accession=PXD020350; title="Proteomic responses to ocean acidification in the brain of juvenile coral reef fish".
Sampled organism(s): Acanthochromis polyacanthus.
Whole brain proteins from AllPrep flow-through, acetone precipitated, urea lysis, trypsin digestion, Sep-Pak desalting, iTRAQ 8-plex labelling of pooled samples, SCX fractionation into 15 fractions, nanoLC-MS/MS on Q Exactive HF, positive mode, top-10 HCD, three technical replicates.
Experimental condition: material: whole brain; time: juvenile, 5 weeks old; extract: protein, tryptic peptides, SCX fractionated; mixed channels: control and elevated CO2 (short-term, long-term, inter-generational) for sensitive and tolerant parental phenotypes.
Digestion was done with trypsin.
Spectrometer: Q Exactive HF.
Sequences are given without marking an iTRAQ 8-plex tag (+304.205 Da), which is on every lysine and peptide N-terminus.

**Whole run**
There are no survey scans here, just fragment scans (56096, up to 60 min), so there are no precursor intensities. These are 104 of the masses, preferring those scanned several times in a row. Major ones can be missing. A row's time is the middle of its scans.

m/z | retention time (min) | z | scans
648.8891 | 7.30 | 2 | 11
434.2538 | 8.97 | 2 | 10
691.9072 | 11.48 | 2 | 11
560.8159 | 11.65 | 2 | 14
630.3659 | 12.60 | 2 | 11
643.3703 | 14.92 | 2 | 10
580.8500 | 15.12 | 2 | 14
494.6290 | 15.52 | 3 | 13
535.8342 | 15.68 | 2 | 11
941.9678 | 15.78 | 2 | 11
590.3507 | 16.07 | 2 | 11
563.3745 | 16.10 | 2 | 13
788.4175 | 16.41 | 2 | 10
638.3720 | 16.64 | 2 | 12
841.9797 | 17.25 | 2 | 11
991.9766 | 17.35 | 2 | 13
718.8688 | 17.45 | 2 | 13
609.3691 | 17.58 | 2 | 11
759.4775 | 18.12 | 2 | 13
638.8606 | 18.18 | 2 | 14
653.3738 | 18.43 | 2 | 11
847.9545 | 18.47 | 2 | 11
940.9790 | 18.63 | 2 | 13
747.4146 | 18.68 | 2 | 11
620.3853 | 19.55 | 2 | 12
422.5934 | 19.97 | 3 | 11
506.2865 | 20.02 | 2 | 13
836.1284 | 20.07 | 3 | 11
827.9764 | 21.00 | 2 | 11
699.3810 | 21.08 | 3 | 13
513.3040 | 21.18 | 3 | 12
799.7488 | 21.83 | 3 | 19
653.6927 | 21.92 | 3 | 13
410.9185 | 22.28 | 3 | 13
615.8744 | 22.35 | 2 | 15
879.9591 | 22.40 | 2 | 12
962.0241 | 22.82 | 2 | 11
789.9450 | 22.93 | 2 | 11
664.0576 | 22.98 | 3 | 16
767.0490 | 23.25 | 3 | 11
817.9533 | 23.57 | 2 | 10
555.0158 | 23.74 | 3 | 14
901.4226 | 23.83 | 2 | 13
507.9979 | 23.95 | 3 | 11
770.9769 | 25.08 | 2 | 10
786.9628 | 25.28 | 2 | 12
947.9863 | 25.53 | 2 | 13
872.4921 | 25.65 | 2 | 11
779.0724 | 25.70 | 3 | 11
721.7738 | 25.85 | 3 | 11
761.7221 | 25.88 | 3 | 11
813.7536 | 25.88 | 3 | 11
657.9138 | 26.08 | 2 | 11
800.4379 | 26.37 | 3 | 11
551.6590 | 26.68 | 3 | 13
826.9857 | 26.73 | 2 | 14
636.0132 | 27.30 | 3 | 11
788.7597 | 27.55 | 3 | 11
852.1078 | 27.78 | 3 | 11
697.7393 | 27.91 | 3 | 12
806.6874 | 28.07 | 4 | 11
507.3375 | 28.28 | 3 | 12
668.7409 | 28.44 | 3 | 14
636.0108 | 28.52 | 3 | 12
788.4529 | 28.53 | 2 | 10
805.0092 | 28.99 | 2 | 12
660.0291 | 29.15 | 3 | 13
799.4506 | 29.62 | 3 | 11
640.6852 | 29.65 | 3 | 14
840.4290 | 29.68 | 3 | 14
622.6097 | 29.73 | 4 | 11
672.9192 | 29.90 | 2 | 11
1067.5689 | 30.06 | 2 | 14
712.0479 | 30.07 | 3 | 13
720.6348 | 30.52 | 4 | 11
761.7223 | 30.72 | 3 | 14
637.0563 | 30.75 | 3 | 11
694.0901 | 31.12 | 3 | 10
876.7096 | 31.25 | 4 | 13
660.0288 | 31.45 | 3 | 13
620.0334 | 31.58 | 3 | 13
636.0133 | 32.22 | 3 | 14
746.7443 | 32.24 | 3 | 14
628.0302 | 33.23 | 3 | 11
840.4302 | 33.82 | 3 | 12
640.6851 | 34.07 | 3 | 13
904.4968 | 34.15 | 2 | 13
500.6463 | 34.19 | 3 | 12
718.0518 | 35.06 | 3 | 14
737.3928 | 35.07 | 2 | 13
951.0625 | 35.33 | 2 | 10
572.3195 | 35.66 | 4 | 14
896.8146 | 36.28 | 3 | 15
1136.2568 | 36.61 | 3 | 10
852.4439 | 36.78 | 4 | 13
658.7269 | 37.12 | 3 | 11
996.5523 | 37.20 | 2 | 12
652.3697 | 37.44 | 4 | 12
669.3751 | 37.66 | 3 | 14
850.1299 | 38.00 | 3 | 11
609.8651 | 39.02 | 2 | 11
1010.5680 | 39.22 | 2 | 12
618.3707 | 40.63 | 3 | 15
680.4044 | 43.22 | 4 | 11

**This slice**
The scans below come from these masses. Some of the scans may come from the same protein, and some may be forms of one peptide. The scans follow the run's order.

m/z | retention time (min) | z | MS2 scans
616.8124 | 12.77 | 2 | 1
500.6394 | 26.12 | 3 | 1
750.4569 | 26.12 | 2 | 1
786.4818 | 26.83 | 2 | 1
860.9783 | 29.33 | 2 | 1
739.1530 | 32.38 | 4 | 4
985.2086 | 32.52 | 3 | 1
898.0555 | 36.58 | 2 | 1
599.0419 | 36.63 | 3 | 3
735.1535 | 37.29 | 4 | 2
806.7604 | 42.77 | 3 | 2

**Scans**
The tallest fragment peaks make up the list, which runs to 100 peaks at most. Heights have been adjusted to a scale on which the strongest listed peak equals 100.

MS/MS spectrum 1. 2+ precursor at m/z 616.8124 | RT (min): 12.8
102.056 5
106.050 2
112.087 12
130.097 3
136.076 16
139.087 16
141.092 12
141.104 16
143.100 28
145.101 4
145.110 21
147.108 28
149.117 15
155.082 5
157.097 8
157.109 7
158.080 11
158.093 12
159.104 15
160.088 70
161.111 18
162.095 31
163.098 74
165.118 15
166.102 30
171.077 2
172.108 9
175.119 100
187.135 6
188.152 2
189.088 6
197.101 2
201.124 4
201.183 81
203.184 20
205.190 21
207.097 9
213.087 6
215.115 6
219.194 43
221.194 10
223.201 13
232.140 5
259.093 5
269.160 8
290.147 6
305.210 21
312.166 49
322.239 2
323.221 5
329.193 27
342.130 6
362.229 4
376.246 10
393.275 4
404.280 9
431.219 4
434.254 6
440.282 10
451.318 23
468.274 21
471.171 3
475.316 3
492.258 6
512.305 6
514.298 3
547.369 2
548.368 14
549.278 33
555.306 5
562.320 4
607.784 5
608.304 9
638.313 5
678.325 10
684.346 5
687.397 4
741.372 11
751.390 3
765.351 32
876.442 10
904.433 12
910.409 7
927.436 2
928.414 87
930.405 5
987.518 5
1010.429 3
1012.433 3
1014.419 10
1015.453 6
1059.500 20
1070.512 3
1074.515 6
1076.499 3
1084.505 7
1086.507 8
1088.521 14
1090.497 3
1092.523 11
Fragment ions:
175.119,y1
312.166,y3-NH3
549.278,y5
765.351,y7
329.193,y3
305.210,intact tag
468.274,b1
136.076,immonium Y
904.433,b5
158.093,y1-NH3
112.087,immonium R-NH3
741.372,b4
440.282,a1
678.325,y6
876.442,a5
608.304,precursor-NH3 2+
157.109,y1-H2O
215.115,y2-NH3
492.258,y4
102.056,immonium E
684.346,b3
555.306,b2
232.140,y2
Putative peptide: YSEGYPGR
Match probability: 0.99
Alternative assignments: none
Source protein: Serine hydroxymethyltransferase (A0A3Q1GYG4)

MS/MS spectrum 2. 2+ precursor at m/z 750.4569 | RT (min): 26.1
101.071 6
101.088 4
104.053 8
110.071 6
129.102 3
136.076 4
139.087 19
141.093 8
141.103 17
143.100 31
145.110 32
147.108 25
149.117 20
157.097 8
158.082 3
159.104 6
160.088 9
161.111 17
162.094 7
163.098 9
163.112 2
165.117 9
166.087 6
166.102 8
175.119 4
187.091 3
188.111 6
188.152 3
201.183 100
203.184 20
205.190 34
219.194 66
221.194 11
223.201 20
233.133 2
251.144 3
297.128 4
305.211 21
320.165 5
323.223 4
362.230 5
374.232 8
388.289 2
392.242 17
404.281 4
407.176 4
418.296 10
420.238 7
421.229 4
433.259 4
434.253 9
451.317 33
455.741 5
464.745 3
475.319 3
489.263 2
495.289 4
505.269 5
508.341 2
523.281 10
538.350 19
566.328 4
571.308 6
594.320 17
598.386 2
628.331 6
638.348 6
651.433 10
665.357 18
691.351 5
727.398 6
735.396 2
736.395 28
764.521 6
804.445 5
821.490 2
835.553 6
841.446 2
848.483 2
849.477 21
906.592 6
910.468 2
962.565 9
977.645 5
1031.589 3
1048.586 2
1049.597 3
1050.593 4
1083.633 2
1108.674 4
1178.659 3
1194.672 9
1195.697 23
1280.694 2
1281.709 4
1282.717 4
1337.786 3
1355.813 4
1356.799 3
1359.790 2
Fragment ions:
451.317,y1
736.395,b5
305.211,intact tag
849.477,b6
538.350,y2
665.357,b4
594.320,b3
392.242,b1
523.281,b2
651.433,y3
962.565,b7
104.053,immonium M
906.592,y6
835.553,y5
764.521,y4
505.269,b2-H2O
1108.674,y8
495.289,a2
566.328,a3
1049.597,b8
1031.589,b8-H2O
821.490,a6
Putative peptide: SMAAALLSK
Match probability: 0.99
Alternative assignments: none
Source protein: Serine hydroxymethyltransferase (A0A3Q1GYG4)

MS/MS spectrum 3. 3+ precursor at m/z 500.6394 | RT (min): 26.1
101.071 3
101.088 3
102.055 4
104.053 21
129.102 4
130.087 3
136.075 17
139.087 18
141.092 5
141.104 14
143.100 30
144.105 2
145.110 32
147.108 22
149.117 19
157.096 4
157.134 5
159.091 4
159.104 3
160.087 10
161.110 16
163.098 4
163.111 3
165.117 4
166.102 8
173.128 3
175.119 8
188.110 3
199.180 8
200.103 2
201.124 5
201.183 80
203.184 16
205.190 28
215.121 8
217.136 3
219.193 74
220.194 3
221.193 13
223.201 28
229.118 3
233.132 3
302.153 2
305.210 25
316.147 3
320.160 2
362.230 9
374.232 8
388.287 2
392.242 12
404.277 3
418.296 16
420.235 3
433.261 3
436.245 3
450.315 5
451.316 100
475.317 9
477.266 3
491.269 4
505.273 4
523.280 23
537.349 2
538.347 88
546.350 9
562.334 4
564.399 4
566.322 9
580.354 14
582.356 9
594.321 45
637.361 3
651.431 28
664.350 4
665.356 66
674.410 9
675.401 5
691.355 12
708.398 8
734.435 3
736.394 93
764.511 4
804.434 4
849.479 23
The same neutral mass as scan 2, in a different charge state and at about the same time. Recurring here: scan 2's b3, b4, b5, b6, y1, y2, y3 and y4.
Fragment ions:
451.316,y1
736.394,b5
538.347,y2
665.356,b4
594.321,b3
651.431,y3
305.210,intact tag
849.479,b6
523.280,b2
104.053,immonium M
392.242,b1
566.322,a3
708.398,a5
201.124,internal LS
505.273,b2-H2O
764.511,y4
637.361,a4
173.128,internal LS-CO
Putative peptide: SMAAALLSK
Match probability: 0.99
Alternative assignments: none
Source protein: Serine hydroxymethyltransferase (A0A3Q1GYG4)

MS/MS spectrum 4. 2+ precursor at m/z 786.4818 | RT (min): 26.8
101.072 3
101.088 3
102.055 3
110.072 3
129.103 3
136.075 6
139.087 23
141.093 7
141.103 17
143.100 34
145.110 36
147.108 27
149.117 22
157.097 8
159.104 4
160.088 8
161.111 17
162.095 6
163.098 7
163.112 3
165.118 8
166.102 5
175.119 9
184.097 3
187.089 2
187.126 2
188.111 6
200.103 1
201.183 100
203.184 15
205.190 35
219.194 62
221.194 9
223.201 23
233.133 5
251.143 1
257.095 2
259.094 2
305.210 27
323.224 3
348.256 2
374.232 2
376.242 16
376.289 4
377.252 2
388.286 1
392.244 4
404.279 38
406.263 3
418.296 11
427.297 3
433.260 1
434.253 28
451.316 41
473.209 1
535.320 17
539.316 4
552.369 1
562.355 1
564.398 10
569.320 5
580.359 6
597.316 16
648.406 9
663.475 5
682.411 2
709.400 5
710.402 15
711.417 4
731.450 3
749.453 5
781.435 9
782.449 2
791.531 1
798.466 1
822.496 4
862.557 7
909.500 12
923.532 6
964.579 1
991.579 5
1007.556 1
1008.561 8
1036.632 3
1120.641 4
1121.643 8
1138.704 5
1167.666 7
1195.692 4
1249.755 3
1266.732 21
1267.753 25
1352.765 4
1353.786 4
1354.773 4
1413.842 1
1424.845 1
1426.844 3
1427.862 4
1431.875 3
Fragment ions:
451.316,y1
434.253,b1
305.210,intact tag
597.316,b2
710.402,b3
909.500,b5
564.398,y2
781.435,b4
1008.561,b6
1121.643,b7
862.557,y5
136.075,immonium Y
1138.704,y7
569.320,a2
663.475,y3
101.072,immonium Q
406.263,a1
102.055,immonium E
682.411,a3
791.531,y4
Putative peptide: EYIAQVLK
Match probability: 0.99
Alternative assignments: none
Source protein: Serine hydroxymethyltransferase (A0A3Q1GYG4)

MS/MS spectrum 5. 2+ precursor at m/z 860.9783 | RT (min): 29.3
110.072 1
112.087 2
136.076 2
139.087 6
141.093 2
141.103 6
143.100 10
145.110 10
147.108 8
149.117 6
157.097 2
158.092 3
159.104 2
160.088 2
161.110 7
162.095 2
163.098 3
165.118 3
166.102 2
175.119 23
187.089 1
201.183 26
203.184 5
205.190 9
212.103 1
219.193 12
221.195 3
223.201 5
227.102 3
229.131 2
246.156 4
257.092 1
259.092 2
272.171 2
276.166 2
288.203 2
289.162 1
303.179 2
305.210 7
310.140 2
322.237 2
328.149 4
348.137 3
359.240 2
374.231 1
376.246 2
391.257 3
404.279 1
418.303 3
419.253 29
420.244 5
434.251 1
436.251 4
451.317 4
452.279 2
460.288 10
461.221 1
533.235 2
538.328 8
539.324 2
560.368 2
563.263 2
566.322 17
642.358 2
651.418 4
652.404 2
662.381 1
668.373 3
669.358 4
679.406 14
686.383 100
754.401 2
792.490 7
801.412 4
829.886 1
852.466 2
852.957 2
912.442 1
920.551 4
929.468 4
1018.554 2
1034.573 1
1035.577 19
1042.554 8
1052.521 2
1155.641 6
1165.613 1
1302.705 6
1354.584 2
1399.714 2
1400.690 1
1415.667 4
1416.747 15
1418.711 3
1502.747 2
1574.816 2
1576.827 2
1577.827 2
Fragment ions:
686.383,y6
419.253,b1
175.119,y1
1035.577,b6
566.322,b2
679.406,b3
460.288,y4
538.328,a2
1042.554,y9
792.490,b4
1302.705,y11
1155.641,y10
651.418,a3
929.468,y8
920.551,b5
669.358,y6-NH3
801.412,y7
246.156,y2
328.149,internal PET
158.092,y1-NH3
227.102,internal PE
391.257,a1
668.373,y6-H2O
1018.554,b6-NH3
229.131,y2-NH3
112.087,immonium R-NH3
310.140,internal PET-H2O
359.240,y3
852.466,precursor-NH3 2+
912.442,y8-NH3
662.381,b3-NH3
Putative peptide: NFLLQDPETIAR
Match probability: 0.99
Alternative assignments: none
Source protein: Serine hydroxymethyltransferase (A0A3Q1GYG4)

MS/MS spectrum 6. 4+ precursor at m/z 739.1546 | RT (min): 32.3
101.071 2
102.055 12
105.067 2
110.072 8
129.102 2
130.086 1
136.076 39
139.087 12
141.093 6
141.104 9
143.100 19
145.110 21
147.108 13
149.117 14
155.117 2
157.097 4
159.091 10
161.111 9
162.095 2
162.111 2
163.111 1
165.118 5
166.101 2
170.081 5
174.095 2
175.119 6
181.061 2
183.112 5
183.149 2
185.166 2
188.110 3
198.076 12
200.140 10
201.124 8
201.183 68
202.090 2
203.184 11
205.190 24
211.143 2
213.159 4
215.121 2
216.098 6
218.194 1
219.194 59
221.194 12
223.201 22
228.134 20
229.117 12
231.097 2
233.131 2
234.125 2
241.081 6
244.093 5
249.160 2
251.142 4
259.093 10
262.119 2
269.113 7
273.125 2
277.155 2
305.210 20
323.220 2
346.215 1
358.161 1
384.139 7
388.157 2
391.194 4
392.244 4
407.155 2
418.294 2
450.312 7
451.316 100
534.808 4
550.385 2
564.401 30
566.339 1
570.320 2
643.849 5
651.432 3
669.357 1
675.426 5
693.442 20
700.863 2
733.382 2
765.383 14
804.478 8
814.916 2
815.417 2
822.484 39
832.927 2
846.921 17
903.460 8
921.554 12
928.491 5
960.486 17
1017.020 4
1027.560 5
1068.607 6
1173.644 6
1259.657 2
Fragment ions:
451.316,y1
822.484,y4
136.076,immonium Y
564.401,y2
305.210,intact tag
693.442,y3
846.921,b9 2+
960.486,b11 2+
765.383,b8 2+
921.554,y5
102.055,immonium E
903.460,b10 2+
804.478,y4-H2O
1068.607,b4
643.849,b6 2+
675.426,y3-H2O
1017.020,b12 2+
391.194,internal YIN
392.244,b1
534.808,b4 2+
700.863,b7 2+
570.320,b5 2+
407.155,internal NEY
358.161,internal VEE
566.339,y7-NH3 2+
Putative peptide: SKEDAM(ox)NEYINLVEELK
Match probability: 0.99
Alternative assignments: none
Source protein: Acyl-CoA-binding protein (A0A3Q1ENG8)

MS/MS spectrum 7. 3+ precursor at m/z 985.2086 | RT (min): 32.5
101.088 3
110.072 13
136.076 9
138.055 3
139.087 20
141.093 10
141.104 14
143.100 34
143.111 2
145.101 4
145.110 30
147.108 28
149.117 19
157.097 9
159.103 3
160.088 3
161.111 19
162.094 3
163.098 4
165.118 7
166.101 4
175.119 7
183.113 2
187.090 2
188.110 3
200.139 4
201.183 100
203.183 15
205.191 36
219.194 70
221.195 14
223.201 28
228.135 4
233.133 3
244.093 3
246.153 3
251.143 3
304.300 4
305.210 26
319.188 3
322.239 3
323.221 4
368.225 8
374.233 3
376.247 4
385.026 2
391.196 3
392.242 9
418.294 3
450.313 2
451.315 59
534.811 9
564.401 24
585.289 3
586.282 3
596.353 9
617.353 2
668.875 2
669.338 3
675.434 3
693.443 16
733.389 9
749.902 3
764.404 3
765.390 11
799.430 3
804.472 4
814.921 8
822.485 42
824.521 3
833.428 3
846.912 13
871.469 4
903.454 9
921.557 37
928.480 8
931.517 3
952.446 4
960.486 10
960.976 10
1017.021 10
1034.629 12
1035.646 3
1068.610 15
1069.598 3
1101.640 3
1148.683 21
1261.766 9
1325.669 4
The same neutral mass as scan 6, in a different charge state and at about the same time. The peaks in common include that scan's b10 2+, b11 2+, b12 2+, y1, y2, y3, y4 and y5.
Fragment ions:
451.315,y1
822.485,y4
921.557,y5
305.210,intact tag
564.401,y2
1148.683,y7
693.443,y3
1068.610,b4
846.912,b9 2+
1034.629,y6
765.390,b8 2+
960.486,b11 2+
1017.021,b12 2+
903.454,b10 2+
392.242,b1
1261.766,y8
136.076,immonium Y
534.811,b4 2+
804.472,y4-H2O
675.434,y3-H2O
391.196,internal YIN
Putative peptide: SKEDAM(ox)NEYINLVEELK
Match probability: 0.90
Alternative assignments: none
Source protein: Acyl-CoA-binding protein (A0A3Q1ENG8)

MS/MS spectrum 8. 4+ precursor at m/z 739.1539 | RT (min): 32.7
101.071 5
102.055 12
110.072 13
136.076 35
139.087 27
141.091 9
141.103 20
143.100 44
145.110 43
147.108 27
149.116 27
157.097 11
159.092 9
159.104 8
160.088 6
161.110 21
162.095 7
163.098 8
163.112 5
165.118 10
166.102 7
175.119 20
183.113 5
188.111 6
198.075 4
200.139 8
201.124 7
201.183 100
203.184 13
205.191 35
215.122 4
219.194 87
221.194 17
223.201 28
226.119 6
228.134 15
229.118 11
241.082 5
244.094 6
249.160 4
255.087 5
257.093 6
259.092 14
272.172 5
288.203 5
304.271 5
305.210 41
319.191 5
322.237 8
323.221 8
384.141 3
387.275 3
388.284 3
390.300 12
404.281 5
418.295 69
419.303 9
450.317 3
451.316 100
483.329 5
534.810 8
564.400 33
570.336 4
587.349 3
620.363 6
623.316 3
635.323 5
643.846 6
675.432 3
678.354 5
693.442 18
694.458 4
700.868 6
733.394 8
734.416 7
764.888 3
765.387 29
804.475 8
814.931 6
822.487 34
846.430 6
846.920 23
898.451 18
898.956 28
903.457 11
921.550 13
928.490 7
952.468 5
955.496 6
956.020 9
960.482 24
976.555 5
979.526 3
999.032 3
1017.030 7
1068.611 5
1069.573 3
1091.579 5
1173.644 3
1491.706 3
Same precursor as scan 6 and at about the same time. Recurring here: that scan's b10 2+, b11 2+, b12 2+, y1, y2, y3, y4 and y5.
Fragment ions:
451.316,y1
305.210,intact tag
136.076,immonium Y
822.487,y4
564.400,y2
765.387,b8 2+
960.482,b11 2+
846.920,b9 2+
693.442,y3
921.550,y5
102.055,immonium E
903.457,b10 2+
804.475,y4-H2O
534.810,b4 2+
1017.030,b12 2+
643.846,b6 2+
700.868,b7 2+
1068.611,b4
635.323,b6-NH3 2+
570.336,b5 2+
675.432,y3-H2O
Putative peptide: SKEDAM(ox)NEYINLVEELK
Match probability: 0.99
Alternative assignments: none
Source protein: Acyl-CoA-binding protein (A0A3Q1ENG8)

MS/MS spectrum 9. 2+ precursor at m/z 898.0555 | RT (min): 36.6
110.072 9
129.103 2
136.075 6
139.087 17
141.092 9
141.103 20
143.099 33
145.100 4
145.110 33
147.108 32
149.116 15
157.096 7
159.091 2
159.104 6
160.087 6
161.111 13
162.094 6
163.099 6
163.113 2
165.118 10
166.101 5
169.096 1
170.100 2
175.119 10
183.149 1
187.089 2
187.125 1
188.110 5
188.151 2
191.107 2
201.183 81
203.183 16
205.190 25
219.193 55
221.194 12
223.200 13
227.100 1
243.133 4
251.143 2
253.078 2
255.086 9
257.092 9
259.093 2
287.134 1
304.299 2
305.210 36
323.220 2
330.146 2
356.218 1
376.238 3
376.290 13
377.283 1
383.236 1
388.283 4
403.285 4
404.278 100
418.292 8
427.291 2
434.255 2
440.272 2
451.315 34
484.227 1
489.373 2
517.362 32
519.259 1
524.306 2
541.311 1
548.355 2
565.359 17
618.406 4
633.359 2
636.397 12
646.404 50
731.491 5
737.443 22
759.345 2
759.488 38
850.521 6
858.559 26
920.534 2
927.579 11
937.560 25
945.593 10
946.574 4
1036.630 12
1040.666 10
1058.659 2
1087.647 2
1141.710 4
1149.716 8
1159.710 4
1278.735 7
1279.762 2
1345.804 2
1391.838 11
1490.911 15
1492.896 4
Fragment ions:
404.278,b1
646.404,b3
759.488,b4
305.210,intact tag
451.315,y1
517.362,b2
858.559,b5
937.560,y6
737.443,y4
565.359,y2
376.290,a1
1036.630,y7
636.397,y3
1391.838,y10
927.579,b6-H2O
1040.666,b7-H2O
945.593,b6
1149.716,y8
1278.735,y9
850.521,y5
731.491,a4
1159.710,b8
243.133,internal LE
1141.710,b8-H2O
618.406,a3
489.373,a2
1058.659,b7
920.534,y6-NH3
356.218,internal LEL
287.134,internal TAN
Putative peptide: VLELVSITANK
Match probability: 0.99
Alternative assignments: none
Source protein: Serine hydroxymethyltransferase (A0A3Q1GYG4)

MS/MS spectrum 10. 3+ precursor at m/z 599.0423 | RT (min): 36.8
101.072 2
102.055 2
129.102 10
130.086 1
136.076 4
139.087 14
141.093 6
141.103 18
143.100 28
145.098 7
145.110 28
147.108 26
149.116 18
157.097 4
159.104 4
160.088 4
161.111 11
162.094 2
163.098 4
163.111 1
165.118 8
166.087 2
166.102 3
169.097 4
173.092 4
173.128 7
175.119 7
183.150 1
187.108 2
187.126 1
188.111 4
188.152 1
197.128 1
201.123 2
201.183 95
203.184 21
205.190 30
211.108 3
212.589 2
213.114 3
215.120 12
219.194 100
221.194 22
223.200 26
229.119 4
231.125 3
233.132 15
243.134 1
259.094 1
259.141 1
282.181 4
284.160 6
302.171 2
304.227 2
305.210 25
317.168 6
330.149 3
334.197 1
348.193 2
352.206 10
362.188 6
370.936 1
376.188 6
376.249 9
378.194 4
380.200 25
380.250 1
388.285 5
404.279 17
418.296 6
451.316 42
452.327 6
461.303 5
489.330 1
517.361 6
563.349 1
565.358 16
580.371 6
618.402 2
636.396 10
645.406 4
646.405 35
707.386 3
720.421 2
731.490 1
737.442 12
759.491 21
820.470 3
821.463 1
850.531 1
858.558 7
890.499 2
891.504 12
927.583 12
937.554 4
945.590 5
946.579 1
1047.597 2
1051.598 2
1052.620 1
The same neutral mass as scan 9, at another charge and at about the same time. Recurring here: scan 9's b5, b6, y1, y2, y3, y4, y5 and y6.
Fragment ions:
451.316,y1
646.405,b3
305.210,intact tag
759.491,b4
404.279,b1
565.358,y2
737.442,y4
927.583,b6-H2O
636.396,y3
858.558,b5
517.361,b2
284.160,internal SIT-H2O
945.590,b6
937.554,y6
102.055,immonium E
302.171,internal SIT
720.421,y4-NH3
618.402,a3
731.490,a4
850.531,y5
Putative peptide: VLELVSITANK
Match probability: 0.99
Alternative assignments: none
Source protein: Serine hydroxymethyltransferase (A0A3Q1GYG4)

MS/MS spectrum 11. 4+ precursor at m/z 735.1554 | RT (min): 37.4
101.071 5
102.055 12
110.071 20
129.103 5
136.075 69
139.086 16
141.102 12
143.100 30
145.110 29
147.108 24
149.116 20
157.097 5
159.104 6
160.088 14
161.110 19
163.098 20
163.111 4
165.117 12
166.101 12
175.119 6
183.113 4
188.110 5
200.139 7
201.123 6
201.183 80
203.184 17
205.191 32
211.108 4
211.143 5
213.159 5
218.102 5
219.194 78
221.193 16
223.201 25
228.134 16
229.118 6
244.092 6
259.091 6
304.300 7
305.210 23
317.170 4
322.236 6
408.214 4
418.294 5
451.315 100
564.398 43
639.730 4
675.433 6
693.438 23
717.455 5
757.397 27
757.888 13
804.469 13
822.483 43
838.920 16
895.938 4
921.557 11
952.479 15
Relative to scan 8, this peptide measures about 15.99 Da lighter. Shared peaks include scan 8's y1, y2, y3, y4 and y5. Moved by the same mass, divided by the ion's charge: that scan's b8 2+ to 757.397, b9 2+ to 838.920, b11 2+ to 952.479.
Fragment ions:
451.315,y1
136.075,immonium Y
822.483,y4
564.398,y2
757.397,b8 2+
693.438,y3
305.210,intact tag
838.920,b9 2+
952.479,b11 2+
804.469,y4-H2O
102.055,immonium E
921.557,y5
675.433,y3-H2O
Putative peptide: SKEDAMNEYINLVEELK
Match probability: 0.99
Alternative assignments: none
Source protein: Acyl-CoA-binding protein (A0A3Q1ENG8)

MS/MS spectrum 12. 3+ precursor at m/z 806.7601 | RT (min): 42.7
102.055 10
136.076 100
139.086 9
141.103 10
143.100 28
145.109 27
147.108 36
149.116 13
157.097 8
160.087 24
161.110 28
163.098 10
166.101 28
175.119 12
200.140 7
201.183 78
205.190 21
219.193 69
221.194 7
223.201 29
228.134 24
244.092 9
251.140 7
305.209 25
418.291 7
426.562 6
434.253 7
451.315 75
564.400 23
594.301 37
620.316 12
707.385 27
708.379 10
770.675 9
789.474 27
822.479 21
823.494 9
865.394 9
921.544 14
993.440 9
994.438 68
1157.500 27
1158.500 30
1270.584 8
Compared with scan 11, this peptide measures about 519.33 Da lighter. Recurring here: that scan's y1, y2, y4 and y5.
Fragment ions:
136.076,immonium Y
451.315,y1
994.438,b6
1158.500,b7 isotope
1157.500,b7
305.209,intact tag
564.400,y2
822.479,y4
921.544,y5
620.316,b3
102.055,immonium E
865.394,b5
1270.584,b8
434.253,b1
Putative peptide: EDAMNEYINLVEELK
Match probability: 0.99
Alternative assignments: none
Source protein: Acyl-CoA-binding protein (A0A3Q1ENG8)

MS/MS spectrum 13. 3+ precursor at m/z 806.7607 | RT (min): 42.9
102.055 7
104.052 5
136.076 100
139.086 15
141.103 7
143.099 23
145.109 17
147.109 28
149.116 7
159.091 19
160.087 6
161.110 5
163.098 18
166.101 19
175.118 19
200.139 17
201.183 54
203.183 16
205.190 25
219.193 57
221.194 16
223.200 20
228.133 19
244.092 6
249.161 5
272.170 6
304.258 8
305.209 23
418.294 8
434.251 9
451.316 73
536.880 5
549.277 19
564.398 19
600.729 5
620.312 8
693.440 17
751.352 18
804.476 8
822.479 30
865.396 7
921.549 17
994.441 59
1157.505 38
Same precursor as scan 12 and at about the same time. Shared peaks include that scan's b3, b5, b6, b7, y1, y2, y4 and y5.
Fragment ions:
136.076,immonium Y
451.316,y1
994.441,b6
1157.505,b7
822.479,y4
305.209,intact tag
228.133,internal IN
549.277,b2
564.398,y2
751.352,b4
921.549,y5
200.139,internal IN-CO
693.440,y3
434.251,b1
620.312,b3
804.476,y4-H2O
865.396,b5
102.055,immonium E
244.092,internal NE
104.052,immonium M
Putative peptide: EDAMNEYINLVEELK
Match probability: 0.99
Alternative assignments: none
Source protein: Acyl-CoA-binding protein (A0A3Q1ENG8)

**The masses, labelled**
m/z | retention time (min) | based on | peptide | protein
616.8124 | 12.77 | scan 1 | YSEGYPGR | Serine hydroxymethyltransferase (A0A3Q1GYG4)
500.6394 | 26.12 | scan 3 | SMAAALLSK | Serine hydroxymethyltransferase (A0A3Q1GYG4)
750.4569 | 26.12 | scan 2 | SMAAALLSK | Serine hydroxymethyltransferase (A0A3Q1GYG4)
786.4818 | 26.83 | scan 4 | EYIAQVLK | Serine hydroxymethyltransferase (A0A3Q1GYG4)
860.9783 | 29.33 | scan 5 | NFLLQDPETIAR | Serine hydroxymethyltransferase (A0A3Q1GYG4)
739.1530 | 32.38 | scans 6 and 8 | SKEDAM(ox)NEYINLVEELK | Acyl-CoA-binding protein (A0A3Q1ENG8)
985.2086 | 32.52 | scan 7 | SKEDAM(ox)NEYINLVEELK | Acyl-CoA-binding protein (A0A3Q1ENG8)
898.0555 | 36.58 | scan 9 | VLELVSITANK | Serine hydroxymethyltransferase (A0A3Q1GYG4)
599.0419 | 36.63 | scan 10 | VLELVSITANK | Serine hydroxymethyltransferase (A0A3Q1GYG4)
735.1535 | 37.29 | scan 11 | SKEDAMNEYINLVEELK | Acyl-CoA-binding protein (A0A3Q1ENG8)
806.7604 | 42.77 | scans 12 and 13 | EDAMNEYINLVEELK | Acyl-CoA-binding protein (A0A3Q1ENG8)

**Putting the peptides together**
- Scans 1, 2, 3, 4, 5, 9 and 10: 5 peptides of Serine hydroxymethyltransferase (A0A3Q1GYG4). These scans cover residues 92-99, 344-351, 355-363, 394-404 and 465-476 of its 499 residues.
- Scans 6, 7, 8, 11, 12 and 13: 2 peptides of Acyl-CoA-binding protein (A0A3Q1ENG8). These scans cover residues 68-84 of its 187 residues.